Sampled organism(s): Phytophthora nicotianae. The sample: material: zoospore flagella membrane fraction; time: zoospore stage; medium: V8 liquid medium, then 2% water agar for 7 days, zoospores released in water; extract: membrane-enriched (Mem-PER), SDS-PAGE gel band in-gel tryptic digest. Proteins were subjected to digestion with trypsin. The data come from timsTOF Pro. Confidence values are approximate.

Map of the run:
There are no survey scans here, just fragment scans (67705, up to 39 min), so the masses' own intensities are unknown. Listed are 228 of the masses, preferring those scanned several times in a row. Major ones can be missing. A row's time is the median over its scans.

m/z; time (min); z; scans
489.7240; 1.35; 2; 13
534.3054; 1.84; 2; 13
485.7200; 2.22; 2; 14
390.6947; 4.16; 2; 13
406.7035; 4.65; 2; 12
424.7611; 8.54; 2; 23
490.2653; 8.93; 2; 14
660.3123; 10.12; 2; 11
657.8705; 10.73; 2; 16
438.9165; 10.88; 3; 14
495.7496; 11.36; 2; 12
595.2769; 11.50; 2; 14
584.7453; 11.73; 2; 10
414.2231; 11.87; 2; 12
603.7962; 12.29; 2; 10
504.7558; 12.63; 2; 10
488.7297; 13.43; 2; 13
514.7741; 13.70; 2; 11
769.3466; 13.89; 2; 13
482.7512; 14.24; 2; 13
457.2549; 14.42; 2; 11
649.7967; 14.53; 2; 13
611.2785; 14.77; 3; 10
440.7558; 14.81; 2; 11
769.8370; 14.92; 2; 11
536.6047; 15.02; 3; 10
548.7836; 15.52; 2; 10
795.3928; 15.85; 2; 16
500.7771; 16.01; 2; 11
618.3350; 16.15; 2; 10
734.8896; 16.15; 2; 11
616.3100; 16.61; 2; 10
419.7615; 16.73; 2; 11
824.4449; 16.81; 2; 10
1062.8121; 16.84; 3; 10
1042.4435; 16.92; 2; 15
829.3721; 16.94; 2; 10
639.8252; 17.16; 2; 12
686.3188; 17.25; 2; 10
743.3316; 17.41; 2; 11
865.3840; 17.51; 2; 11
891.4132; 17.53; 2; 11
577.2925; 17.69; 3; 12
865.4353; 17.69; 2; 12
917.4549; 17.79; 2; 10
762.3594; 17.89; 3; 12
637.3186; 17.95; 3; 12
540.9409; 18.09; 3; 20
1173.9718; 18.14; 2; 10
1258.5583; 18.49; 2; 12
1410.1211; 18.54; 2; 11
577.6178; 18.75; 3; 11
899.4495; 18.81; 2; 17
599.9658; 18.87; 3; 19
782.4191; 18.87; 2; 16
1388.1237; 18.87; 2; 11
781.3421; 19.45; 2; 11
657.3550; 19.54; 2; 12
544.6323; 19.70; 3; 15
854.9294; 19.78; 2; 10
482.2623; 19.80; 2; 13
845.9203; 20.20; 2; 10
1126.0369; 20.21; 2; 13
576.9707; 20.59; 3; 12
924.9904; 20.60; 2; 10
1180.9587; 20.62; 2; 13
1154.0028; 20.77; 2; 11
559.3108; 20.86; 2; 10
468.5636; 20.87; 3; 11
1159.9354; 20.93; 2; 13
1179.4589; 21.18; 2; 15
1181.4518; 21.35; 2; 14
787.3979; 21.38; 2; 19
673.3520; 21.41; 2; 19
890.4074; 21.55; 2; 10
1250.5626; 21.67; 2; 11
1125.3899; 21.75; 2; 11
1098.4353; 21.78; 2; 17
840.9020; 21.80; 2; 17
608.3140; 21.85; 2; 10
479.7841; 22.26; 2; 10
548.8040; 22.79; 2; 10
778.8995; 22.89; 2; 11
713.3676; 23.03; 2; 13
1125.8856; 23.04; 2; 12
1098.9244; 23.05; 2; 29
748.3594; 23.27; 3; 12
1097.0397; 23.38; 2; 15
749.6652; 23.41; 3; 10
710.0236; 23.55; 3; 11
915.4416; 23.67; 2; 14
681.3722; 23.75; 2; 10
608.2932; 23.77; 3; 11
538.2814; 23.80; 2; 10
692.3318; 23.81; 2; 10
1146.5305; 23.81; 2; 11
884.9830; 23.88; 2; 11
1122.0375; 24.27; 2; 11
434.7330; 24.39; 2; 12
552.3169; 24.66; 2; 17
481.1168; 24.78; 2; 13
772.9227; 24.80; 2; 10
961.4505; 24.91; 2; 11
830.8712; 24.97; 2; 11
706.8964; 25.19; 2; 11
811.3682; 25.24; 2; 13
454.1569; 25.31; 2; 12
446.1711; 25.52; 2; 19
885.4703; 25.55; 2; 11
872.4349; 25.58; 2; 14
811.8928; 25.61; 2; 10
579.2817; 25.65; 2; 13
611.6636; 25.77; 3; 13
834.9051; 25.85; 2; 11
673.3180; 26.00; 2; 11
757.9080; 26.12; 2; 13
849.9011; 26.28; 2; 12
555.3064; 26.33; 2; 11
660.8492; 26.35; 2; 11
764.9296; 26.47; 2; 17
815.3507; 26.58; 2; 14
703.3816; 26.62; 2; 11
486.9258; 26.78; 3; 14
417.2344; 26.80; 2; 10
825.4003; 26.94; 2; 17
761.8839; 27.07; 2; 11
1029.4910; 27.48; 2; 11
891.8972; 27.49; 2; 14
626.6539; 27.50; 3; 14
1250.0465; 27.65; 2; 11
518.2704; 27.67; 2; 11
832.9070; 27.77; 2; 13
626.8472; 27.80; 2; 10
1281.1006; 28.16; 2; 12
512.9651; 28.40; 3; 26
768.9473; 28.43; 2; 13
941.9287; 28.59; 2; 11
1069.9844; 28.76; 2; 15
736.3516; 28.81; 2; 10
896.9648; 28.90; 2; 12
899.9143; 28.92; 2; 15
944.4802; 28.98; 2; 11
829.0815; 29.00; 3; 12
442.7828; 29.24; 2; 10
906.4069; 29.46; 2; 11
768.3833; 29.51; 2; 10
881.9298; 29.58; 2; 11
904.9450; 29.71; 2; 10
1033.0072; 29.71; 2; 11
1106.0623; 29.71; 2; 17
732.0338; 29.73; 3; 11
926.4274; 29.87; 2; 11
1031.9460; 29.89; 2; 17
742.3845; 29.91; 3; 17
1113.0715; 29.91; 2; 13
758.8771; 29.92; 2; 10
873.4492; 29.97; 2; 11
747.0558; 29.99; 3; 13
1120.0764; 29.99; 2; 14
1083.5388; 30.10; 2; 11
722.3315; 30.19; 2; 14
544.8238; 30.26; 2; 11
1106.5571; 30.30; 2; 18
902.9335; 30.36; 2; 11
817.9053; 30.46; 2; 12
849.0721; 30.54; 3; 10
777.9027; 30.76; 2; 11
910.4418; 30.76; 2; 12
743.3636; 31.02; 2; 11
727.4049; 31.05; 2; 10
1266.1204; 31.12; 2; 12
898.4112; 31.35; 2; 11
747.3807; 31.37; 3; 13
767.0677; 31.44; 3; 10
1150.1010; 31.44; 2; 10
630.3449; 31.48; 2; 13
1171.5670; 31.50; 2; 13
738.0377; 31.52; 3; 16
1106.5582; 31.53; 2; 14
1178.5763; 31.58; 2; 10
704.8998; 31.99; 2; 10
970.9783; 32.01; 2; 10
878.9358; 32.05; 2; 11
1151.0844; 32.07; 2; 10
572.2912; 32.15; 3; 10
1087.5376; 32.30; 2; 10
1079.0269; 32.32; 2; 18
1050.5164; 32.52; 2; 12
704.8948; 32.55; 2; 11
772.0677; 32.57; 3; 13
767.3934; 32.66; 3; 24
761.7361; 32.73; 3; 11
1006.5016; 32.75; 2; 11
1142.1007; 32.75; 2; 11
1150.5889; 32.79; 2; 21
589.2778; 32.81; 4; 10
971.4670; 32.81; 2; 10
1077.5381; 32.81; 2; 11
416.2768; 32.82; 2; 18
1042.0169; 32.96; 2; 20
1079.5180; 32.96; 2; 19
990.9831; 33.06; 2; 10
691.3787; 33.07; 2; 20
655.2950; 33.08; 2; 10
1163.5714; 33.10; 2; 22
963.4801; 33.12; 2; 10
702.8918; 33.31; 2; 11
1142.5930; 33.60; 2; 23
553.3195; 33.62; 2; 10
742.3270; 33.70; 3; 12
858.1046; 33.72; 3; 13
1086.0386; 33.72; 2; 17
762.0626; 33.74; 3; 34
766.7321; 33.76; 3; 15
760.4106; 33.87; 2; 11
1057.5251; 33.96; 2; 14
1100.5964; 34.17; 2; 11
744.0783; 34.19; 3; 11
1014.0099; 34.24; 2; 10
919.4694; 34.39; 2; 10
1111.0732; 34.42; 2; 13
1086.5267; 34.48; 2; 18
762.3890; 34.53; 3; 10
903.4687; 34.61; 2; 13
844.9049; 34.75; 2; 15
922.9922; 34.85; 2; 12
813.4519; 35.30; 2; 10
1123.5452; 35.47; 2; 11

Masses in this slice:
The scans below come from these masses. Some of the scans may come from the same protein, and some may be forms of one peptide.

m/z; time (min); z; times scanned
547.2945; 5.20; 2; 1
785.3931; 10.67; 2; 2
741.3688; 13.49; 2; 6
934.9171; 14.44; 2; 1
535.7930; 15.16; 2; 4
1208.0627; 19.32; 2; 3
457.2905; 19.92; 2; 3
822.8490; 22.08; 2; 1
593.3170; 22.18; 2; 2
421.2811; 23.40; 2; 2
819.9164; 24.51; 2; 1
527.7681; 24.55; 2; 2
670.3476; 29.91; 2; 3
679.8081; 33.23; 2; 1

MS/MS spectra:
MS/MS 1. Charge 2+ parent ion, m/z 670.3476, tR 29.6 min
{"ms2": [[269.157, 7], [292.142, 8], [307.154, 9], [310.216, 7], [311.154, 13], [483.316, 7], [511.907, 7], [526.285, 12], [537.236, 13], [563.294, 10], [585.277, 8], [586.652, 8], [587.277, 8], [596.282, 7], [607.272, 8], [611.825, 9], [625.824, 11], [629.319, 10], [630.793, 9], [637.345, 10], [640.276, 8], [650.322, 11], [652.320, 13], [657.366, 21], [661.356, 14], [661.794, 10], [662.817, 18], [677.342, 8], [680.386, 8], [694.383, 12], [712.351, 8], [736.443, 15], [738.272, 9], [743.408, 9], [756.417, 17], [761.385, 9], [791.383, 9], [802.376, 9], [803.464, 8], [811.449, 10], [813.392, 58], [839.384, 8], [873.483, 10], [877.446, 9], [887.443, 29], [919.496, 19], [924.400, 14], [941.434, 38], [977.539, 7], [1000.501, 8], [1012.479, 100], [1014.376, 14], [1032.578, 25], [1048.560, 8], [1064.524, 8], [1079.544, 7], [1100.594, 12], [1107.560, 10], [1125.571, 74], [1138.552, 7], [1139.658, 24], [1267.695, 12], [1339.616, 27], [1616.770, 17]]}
Leading candidate: TLIAQYLETC(+57.02)K
Reliability: highly likely, 95%
Matched peaks:
ion	m/z
b3-H2O+	310.216
y4+	537.236
y9++	563.294
y5+	650.322
prec-H2O++	661.356
b7+	803.464
y6+	813.392
y7-NH3+	924.400
y7+	941.434
y8+	1012.479
y9-H2O+	1107.560
y9+	1125.571

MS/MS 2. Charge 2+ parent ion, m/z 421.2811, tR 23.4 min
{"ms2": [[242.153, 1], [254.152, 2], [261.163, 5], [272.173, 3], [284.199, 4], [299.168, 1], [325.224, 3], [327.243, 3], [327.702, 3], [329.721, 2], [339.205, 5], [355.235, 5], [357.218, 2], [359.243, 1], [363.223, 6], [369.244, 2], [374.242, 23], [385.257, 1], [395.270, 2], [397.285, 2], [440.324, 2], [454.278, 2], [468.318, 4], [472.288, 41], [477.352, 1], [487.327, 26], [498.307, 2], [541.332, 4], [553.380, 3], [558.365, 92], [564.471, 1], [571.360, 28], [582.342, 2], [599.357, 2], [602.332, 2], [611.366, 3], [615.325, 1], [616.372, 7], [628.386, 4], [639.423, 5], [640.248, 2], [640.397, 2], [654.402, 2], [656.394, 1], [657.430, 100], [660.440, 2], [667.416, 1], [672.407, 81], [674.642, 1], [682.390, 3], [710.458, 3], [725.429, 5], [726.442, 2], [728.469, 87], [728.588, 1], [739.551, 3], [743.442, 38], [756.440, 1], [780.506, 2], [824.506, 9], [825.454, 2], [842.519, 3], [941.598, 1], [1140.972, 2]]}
Leading candidate: LAVAILNK
Reliability: almost certain, 99%
Matched peaks:
ion	m/z
internal AVA	242.153
b3+	284.199
a4+	327.243
b4+	355.235
y3-NH3+	357.218
y3+	374.242
internal VAIL	397.285
a5+	440.324
b5+	468.318
y4+	487.327
y5-NH3+	541.332
y5+	558.365
y6-NH3+	640.397
y6+	657.430
y7+	728.469
Probably mixed in: VATVSLPR (2+, m/z 421.76): y2+ 272.173, y3+ 385.257, y4+ 472.288, y5+ 571.360, y6+ 672.407, y7+ 743.442

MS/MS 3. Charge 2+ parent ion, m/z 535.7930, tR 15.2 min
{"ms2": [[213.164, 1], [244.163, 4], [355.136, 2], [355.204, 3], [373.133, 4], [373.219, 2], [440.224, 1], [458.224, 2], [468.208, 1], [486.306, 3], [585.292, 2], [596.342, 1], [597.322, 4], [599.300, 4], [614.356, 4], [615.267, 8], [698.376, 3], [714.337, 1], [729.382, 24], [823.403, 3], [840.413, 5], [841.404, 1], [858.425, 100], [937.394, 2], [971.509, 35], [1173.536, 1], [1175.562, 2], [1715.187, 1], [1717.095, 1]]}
Leading candidate: VIEDQLEPK
Reliability: almost certain, 99%
Matched peaks:
ion	m/z
b2+	213.164
b5+	585.292
y5-H2O+	596.342
y5-NH3+	597.322
y5+	614.356
b6+	698.376
y6+	729.382
y7-H2O+	840.413
y7-NH3+	841.404
y7+	858.425
y8+	971.509

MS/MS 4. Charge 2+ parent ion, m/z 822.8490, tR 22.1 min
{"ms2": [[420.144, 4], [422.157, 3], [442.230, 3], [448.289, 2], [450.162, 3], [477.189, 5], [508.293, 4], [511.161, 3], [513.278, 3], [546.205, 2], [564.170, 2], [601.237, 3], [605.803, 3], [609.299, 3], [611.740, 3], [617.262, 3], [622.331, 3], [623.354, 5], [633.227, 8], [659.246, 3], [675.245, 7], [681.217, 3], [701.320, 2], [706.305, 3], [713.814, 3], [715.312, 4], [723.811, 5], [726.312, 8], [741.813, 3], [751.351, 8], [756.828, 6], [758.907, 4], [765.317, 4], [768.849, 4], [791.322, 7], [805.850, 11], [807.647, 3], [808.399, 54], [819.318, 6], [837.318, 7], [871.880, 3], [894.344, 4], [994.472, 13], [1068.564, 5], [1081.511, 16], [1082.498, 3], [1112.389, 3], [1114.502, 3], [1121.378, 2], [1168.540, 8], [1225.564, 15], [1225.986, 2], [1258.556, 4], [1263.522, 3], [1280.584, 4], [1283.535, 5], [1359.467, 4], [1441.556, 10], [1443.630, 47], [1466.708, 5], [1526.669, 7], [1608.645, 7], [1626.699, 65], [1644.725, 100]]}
Leading candidate: unassigned

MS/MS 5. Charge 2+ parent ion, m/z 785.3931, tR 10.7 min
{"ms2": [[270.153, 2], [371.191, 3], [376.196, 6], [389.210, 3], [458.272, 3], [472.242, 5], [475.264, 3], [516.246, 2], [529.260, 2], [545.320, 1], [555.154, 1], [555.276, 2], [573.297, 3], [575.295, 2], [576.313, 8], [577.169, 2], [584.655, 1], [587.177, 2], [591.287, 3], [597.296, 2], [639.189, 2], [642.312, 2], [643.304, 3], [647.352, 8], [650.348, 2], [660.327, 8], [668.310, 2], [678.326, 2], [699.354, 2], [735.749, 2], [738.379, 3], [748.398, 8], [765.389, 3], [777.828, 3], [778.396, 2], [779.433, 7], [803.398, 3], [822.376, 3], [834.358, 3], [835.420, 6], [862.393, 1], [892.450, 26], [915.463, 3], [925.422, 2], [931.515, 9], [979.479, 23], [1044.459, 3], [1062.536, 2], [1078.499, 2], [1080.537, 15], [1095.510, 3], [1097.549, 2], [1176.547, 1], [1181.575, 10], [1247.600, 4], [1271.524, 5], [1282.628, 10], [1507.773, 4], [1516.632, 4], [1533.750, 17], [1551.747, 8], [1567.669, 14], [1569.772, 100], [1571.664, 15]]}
Leading candidate: SSLTTTSGSTATVSGGR
Reliability: almost certain, 99%
Matched peaks:
ion	m/z
b4-H2O+	371.191
y4+	376.196
b4+	389.210
b5-H2O+	472.242
y5+	475.264
b6-H2O+	573.297
y6+	576.313
b6+	591.287
y7+	647.352
b7-H2O+	660.327
b7+	678.326
y8+	748.398
b9+	822.376
y9+	835.420
y10+	892.450
y11+	979.479
y12-H2O+	1062.536
y12+	1080.537
b12+	1095.510
y13+	1181.575
y14+	1282.628
prec+	1569.772

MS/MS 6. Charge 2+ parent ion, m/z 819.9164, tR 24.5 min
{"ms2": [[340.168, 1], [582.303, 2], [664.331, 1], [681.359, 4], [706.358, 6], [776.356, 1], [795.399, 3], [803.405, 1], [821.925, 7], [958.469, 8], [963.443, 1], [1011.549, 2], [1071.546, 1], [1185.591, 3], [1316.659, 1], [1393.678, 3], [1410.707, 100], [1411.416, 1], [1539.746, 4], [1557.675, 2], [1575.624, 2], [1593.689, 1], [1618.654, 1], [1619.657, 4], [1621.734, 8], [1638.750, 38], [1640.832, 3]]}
Leading candidate: VEPQNLYNVYSQGK
Reliability: almost certain, 99%
Matched peaks:
ion	m/z
b6-NH3+	664.331
b6+	681.359
y7+	795.399
b8+	958.469
y9+	1071.546
y10+	1185.591
y12-NH3+	1393.678
y12+	1410.707
y13+	1539.746

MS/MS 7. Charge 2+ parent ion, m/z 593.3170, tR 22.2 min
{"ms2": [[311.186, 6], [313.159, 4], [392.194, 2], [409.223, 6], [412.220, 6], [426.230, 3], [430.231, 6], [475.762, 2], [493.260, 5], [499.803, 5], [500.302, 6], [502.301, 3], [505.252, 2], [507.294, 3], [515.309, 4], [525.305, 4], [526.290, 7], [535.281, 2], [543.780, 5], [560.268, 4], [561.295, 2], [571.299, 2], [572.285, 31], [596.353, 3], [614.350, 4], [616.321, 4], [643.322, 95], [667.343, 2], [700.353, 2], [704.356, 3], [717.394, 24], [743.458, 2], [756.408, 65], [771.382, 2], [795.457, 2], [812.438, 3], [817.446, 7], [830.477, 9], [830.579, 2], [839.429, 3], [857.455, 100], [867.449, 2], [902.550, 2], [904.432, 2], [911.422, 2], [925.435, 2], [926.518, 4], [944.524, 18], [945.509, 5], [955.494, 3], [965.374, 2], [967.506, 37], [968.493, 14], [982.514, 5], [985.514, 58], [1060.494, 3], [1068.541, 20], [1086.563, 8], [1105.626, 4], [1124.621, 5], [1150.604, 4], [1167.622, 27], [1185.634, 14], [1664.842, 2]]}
Leading candidate: VTQTIAYFSR
Reliability: almost certain, 99%
Matched peaks:
ion	m/z
y5-H2O++	313.159
y3-NH3+	392.194
y3+	409.223
b4-H2O+	412.220
b4+	430.231
y8++	493.260
b5-H2O+	525.305
b5-NH3+	526.290
y9++	543.780
y4+	572.285
b6+	614.350
y5+	643.322
y6+	756.408
y7+	857.455
y8-H2O+	967.506
y8-NH3+	968.493
y8+	985.514
y9+	1086.563
prec+	1185.634

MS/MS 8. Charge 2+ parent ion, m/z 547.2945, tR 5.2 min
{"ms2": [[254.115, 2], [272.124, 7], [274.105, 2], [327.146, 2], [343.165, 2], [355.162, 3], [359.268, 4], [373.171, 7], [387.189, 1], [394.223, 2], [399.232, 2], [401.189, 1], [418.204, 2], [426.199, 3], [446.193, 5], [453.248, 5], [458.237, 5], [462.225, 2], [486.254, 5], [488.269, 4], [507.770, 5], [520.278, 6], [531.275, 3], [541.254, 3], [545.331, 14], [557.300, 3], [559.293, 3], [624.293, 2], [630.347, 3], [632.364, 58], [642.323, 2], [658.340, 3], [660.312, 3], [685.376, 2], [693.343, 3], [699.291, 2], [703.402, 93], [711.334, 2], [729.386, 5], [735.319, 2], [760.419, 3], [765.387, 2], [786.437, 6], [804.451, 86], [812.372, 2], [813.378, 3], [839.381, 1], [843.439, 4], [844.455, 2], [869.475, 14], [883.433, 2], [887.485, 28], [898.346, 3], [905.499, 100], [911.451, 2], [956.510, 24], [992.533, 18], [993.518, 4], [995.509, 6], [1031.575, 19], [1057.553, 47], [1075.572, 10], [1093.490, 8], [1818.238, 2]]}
Leading candidate: TSTTASGELVK
Reliability: almost certain, 99%
Matched peaks:
ion	m/z
b3-H2O+	272.124
internal SGE	274.105
y3+	359.268
b4-H2O+	373.171
internal SGEL	387.189
y9++	453.248
b5+	462.225
y5+	545.331
y6+	632.364
y7+	703.402
b8+	735.319
y8-H2O+	786.437
y8+	804.451
y9-H2O+	887.485
y9+	905.499
y10+	992.533

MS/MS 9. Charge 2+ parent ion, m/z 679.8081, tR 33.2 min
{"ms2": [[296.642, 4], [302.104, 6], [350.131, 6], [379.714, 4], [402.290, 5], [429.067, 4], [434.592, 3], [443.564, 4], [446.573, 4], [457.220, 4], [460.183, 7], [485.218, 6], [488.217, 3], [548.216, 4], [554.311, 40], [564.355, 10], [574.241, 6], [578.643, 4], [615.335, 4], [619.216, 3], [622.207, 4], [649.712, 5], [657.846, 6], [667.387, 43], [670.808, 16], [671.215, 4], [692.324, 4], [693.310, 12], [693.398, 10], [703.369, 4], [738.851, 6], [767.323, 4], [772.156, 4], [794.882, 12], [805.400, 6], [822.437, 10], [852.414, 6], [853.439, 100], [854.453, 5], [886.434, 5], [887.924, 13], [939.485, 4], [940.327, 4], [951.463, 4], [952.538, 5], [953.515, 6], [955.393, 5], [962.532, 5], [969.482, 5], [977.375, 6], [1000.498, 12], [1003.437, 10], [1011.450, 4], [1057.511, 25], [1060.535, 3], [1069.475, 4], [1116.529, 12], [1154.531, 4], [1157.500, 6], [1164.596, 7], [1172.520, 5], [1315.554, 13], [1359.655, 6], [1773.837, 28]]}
Leading candidate: DADGFC(+57.02)EYLLR
Reliability: almost certain, 99%
Matched peaks:
ion	m/z
b3+	302.104
y4+	564.355
prec-H2O++	670.808
y5+	693.398
y6+	853.439
b8-H2O+	940.327
y7+	1000.498
y8+	1057.511
y9-H2O+	1154.531
y9+	1172.520

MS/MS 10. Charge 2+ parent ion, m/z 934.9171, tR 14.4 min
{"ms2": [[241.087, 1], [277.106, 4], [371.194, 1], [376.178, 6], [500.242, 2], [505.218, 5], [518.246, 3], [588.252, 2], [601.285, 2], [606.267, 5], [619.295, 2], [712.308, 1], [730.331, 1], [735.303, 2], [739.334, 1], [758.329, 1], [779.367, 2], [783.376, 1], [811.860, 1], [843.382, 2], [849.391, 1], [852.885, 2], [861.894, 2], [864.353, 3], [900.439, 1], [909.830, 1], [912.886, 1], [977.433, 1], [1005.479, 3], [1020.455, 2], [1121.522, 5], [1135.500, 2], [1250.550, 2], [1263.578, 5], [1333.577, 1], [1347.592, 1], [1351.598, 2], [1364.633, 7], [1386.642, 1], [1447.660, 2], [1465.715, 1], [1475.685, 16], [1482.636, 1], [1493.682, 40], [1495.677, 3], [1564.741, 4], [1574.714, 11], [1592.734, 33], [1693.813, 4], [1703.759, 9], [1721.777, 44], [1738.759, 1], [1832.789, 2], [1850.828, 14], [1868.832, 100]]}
Leading candidate: STTVETETREETEVEE
Reliability: almost certain, 99%
Matched peaks:
ion	m/z
y2+	277.106
b4-H2O+	371.194
y3+	376.178
b5-H2O+	500.242
y4+	505.218
b5+	518.246
y5-H2O+	588.252
b6-H2O+	601.285
y5+	606.267
b6+	619.295
b7-H2O+	730.331
y6+	735.303
b8+	849.391
b15-NH3++	852.885
y7+	864.353
b9+	1005.479
y8+	1020.455
y9+	1121.522
y10+	1250.550
b11+	1263.578
y11-H2O+	1333.577
b12-NH3+	1347.592
y11+	1351.598
b12+	1364.633
b13-H2O+	1475.685
b13+	1493.682
a14+	1564.741
b14-H2O+	1574.714
b14+	1592.734
b15-H2O+	1703.759
b15+	1721.777
prec+	1868.832

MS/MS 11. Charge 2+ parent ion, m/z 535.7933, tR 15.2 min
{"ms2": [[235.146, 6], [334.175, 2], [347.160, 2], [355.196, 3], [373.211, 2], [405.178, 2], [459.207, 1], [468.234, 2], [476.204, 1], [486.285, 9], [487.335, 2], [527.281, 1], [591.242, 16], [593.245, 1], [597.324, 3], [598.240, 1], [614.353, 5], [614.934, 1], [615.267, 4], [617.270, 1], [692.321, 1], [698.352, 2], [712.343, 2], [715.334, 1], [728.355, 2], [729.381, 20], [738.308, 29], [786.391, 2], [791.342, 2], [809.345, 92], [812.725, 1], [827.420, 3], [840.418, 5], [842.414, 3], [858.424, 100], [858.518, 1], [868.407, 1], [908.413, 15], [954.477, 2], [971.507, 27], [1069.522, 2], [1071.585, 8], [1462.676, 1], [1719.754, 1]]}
Same precursor as scan 3 and at about the same time. Recurring here: that scan's y5+, y6+, y7+ and y8+.
Leading candidate: VIEDQLEPK
Reliability: almost certain, 99%
Matched peaks:
ion	m/z
y3-H2O+	355.196
y3+	373.211
prec-NH3++	527.281
y5-NH3+	597.324
y5+	614.353
y6+	729.381
b7+	827.420
y7-H2O+	840.418
y7+	858.424
y8-NH3+	954.477
y8+	971.507
Probably mixed in: YVAFDEDGR (2+, m/z 536.24): b3+ 334.175, y5+ 591.242, y6+ 738.308, y7+ 809.345, y8+ 908.413

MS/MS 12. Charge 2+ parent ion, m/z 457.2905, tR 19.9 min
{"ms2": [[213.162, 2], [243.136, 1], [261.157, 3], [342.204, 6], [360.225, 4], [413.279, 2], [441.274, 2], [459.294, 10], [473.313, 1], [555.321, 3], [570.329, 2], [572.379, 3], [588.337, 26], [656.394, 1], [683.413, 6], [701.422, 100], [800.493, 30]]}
Leading candidate: IVIEVVNK
Reliability: almost certain, 98%
Matched peaks:
ion	m/z
b2+	213.162
internal IE	243.136
y2+	261.157
internal VIE	342.204
y3+	360.225
internal VIEV	441.274
y4+	459.294
y5-H2O+	570.329
y5+	588.337
y6-H2O+	683.413
y6+	701.422
y7+	800.493

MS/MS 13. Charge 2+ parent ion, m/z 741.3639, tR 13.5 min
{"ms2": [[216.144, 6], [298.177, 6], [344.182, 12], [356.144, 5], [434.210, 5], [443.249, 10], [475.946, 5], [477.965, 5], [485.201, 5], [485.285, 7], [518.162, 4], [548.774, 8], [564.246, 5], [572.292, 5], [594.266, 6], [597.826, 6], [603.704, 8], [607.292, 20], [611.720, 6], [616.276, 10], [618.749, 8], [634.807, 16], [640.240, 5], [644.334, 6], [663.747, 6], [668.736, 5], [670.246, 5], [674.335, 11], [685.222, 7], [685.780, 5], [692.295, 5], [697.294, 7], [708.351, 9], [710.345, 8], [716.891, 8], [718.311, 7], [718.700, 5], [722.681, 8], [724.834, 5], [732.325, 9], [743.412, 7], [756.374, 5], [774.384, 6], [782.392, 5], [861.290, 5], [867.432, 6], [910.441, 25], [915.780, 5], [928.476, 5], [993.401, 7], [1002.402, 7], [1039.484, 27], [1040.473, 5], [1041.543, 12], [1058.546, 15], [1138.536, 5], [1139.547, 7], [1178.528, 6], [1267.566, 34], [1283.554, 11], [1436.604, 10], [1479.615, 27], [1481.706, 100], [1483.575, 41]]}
Leading candidate: TIEVETTTETETK
Reliability: almost certain, 99%
Matched peaks:
ion	m/z
b3+	344.182
b4+	443.249
b5+	572.292
y5+	607.292
y6+	708.351
b7-H2O+	756.374
b7+	774.384
y8+	910.441
y9+	1039.484
y10+	1138.536
y10+ iso1	1139.547
y11+	1267.566

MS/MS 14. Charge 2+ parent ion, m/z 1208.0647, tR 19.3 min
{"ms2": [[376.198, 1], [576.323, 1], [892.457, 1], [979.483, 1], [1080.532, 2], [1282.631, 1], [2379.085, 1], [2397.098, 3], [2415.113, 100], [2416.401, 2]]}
Relative to scan 5, this peptide measures about 845.34 Da heavier. Shared peaks include scan 5's y4+, y6+, y10+, y11+, y12+ and y14+.
Leading candidate: EETEVEESSLTTTSGSTATVSGGR
Reliability: about even, 60%
Matched peaks:
ion	m/z
y4+	376.198
y6+	576.323
y10+	892.457
y11+	979.483
y12+	1080.532
y14+	1282.631
prec+	2415.113

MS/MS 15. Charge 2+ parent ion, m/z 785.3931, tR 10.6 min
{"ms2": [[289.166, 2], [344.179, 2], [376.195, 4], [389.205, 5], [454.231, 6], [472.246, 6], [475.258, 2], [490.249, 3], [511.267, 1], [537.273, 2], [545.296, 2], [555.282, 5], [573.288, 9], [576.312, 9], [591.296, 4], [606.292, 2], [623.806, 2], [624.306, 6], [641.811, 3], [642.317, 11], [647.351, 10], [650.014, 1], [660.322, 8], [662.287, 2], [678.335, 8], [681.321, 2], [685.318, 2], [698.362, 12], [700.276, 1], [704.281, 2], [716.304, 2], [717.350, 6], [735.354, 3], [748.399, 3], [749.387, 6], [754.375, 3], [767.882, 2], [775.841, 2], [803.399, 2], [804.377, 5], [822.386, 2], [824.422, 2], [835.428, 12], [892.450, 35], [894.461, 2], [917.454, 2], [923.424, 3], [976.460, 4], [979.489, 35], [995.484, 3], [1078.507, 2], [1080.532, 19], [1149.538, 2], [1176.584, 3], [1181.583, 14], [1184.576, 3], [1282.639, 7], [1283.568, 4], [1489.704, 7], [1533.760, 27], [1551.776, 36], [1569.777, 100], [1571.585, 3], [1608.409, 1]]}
The same precursor as scan 5 and at about the same time. Shared peaks include scan 5's y7+, y8+, y9+, y10+, y11+, y12+, y13+ and y14+.
Leading candidate: SSLTTTSGSTATVSGGR
Reliability: almost certain, 99%
Matched peaks:
ion	m/z
y3+	289.166
y4+	376.195
b4+	389.205
b5-H2O+	472.246
y5+	475.258
b5+	490.249
b6-H2O+	573.288
y6+	576.312
b6+	591.296
y14++	641.811
y7+	647.351
b7-H2O+	660.322
b7+	678.335
y15++	698.362
b8-H2O+	717.350
b8+	735.354
y8+	748.399
b9-H2O+	804.377
b9+	822.386
y9+	835.428
y10+	892.450
b10+	923.424
b11-H2O+	976.460
y11+	979.489
y12+	1080.532
b13-H2O+	1176.584
y13+	1181.583
y14+	1282.639
prec+	1569.777

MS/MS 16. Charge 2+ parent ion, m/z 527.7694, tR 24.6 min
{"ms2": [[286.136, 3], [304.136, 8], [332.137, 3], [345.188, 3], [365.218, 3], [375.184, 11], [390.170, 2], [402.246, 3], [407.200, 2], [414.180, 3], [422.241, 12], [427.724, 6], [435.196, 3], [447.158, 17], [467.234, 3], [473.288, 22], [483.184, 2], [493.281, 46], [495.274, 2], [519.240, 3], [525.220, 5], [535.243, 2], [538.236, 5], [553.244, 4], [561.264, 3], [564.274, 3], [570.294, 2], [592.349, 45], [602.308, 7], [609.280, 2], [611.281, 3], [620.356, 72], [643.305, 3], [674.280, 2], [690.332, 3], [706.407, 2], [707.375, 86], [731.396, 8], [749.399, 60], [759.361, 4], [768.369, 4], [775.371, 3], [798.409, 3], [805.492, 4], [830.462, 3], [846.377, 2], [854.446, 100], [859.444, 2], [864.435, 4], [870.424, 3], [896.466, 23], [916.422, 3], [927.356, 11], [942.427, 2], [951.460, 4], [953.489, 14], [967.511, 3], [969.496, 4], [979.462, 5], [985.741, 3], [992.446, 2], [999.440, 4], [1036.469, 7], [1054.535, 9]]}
Leading candidate: TGFEFAVQR
Reliability: almost certain, 99%
Matched peaks:
ion	m/z
y3+	402.246
b4+	435.196
y4+	473.288
y5+	620.356
y6-H2O+	731.396
y6+	749.399
y7+	896.466
y8+	953.489
prec+	1054.535
Probably mixed in: SNFDVAGFAK (2+, m/z 528.26): y3+ 365.218, y4+ 422.241, y5+ 493.281, y6+ 592.349, y7+ 707.375, y8+ 854.446

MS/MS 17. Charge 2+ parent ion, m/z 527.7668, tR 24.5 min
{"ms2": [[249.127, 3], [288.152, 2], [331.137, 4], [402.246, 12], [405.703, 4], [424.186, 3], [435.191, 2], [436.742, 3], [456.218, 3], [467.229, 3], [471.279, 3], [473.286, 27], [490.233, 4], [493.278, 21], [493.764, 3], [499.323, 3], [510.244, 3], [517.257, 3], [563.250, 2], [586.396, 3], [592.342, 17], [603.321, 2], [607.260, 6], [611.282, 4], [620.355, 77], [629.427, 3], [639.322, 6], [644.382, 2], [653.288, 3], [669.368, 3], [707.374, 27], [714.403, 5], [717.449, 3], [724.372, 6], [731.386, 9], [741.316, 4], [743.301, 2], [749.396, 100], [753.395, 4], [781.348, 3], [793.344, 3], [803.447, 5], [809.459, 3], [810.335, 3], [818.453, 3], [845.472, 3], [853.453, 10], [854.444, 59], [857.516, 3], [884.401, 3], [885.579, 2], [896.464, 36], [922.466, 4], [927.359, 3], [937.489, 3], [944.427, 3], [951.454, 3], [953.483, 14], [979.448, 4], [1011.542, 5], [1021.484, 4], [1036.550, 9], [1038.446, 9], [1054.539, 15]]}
Same precursor as scan 16 and at about the same time. The peaks in common include scan 16's b4+, y3+, y4+, y5+, y6+, y7+ and y8+.
Leading candidate: TGFEFAVQR
Reliability: highly likely, 90%
Matched peaks:
ion	m/z
y3+	402.246
internal FEF	424.186
b4+	435.191
y4+	473.286
y5-NH3+	603.321
y5+	620.355
b6+	653.288
y6-H2O+	731.386
y6+	749.396
y7+	896.464
y8+	953.483
prec+	1054.539
Probably mixed in: SNFDVAGFAK (2+, m/z 528.26): y5+ 493.278, b5+ 563.250, y7+ 707.374, y8+ 854.444

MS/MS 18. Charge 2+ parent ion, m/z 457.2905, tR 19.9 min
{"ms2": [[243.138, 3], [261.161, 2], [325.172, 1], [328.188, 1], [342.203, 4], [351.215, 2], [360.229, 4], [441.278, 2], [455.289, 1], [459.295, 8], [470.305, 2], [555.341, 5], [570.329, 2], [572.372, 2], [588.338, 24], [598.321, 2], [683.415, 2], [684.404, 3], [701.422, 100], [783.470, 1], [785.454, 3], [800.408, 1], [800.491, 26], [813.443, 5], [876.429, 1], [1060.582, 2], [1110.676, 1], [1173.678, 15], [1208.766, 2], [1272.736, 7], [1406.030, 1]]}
The same precursor as scan 12 and at about the same time. Shared peaks include that scan's y3+, y4+, y5+, y6+ and y7+.
Leading candidate: IVIEVVNK
Reliability: almost certain, 98%
Matched peaks:
ion	m/z
internal EVV	328.188
internal VIE	342.203
y6++	351.215
y3+	360.229
b4+	455.289
y4+	459.295
y5-H2O+	570.329
y5+	588.338
y6-H2O+	683.415
y6+	701.422
y7-NH3+	783.470
y7+	800.491

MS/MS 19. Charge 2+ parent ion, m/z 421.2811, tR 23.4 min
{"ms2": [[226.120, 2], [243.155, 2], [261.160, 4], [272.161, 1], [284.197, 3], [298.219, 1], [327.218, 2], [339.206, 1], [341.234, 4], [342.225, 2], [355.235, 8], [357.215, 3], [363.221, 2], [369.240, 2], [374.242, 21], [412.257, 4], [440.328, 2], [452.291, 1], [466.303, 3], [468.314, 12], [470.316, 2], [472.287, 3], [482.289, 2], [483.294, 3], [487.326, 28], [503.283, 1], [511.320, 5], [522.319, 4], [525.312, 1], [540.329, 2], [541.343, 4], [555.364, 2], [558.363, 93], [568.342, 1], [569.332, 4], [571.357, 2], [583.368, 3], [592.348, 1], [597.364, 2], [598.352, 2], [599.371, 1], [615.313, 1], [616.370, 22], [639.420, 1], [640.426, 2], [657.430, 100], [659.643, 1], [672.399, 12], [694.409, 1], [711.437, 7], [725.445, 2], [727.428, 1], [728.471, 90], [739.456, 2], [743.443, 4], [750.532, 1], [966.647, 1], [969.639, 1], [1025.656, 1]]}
The same precursor as scan 2 and at about the same time. Shared peaks include scan 2's b3+, b4+, b5+, y3+, y4+, y5+, y6+ and y7+.
Leading candidate: LAVAILNK
Reliability: almost certain, 99%
Matched peaks:
ion	m/z
y2+	261.160
b3+	284.197
b4+	355.235
y3-NH3+	357.215
y3+	374.242
internal AILN	412.257
a5+	440.328
b5+	468.314
y4+	487.326
y5-NH3+	541.343
y5+	558.363
y6+	657.430
y7-NH3+	711.437
y7+	728.471
Probably mixed in: VATVSLPR (2+, m/z 421.76): b3+ 272.161, y4+ 472.287, y5+ 571.357, y7+ 743.443

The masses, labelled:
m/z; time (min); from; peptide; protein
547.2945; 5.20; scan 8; TSTTASGELVK; Uncharacterized protein (W2HU90)
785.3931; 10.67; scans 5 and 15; SSLTTTSGSTATVSGGR; Uncharacterized protein (W2HU90)
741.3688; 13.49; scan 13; TIEVETTTETETK; Uncharacterized protein (W2HU90)
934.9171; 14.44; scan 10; STTVETETREETEVEE; Uncharacterized protein (W2HU90)
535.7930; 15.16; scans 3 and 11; VIEDQLEPK; Uncharacterized protein (A0A0W8DMK4)
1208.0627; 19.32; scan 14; EETEVEESSLTTTSGSTATVSGGR (uncertain); Uncharacterized protein (W2HU90), if the peptide is right
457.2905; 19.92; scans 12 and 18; IVIEVVNK; Uncharacterized protein (A0A0W8DMK4)
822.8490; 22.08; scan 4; no label; -
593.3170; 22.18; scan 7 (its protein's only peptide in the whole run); VTQTIAYFSR; Mitochondrial import inner membrane translocase subunit (W2FLK8) (rests on one peptide)
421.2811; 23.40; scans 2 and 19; LAVAILNK; Uncharacterized protein (A0A0W8DMK4)
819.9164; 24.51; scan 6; VEPQNLYNVYSQGK; Magnesium transporter protein 1 (W2MLW7)
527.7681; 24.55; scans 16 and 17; TGFEFAVQR; Magnesium transporter protein 1 (W2MLW7)
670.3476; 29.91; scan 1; TLIAQYLETC(+57.02)K; Prephenate dehydratase (W2IZG6)
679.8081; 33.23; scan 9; DADGFC(+57.02)EYLLR; Prephenate dehydratase (W2IZG6)

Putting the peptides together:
- Scans 1 and 9: 2 peptides of Prephenate dehydratase (L916_09714, W2IZG6). These scans cover residues 681-691 and 972-982 of its 1018 residues.
- Scans 2, 3, 11, 12, 18 and 19: 3 peptides of Uncharacterized protein (AM587_10011294, A0A0W8DMK4). These scans cover residues 270-294 of its 303 residues.
- Scans 5, 8, 10, 13 and 15: 4 peptides of Uncharacterized protein (L916_20610, W2HU90). These scans cover residues 209-232 and 237-269 of its 289 residues. Scan 14 may belong here too.
- Scans 6, 16 and 17: 2 peptides of Magnesium transporter protein 1 (L914_16142, W2MLW7). These scans cover residues 169-182 and 195-203 of its 357 residues.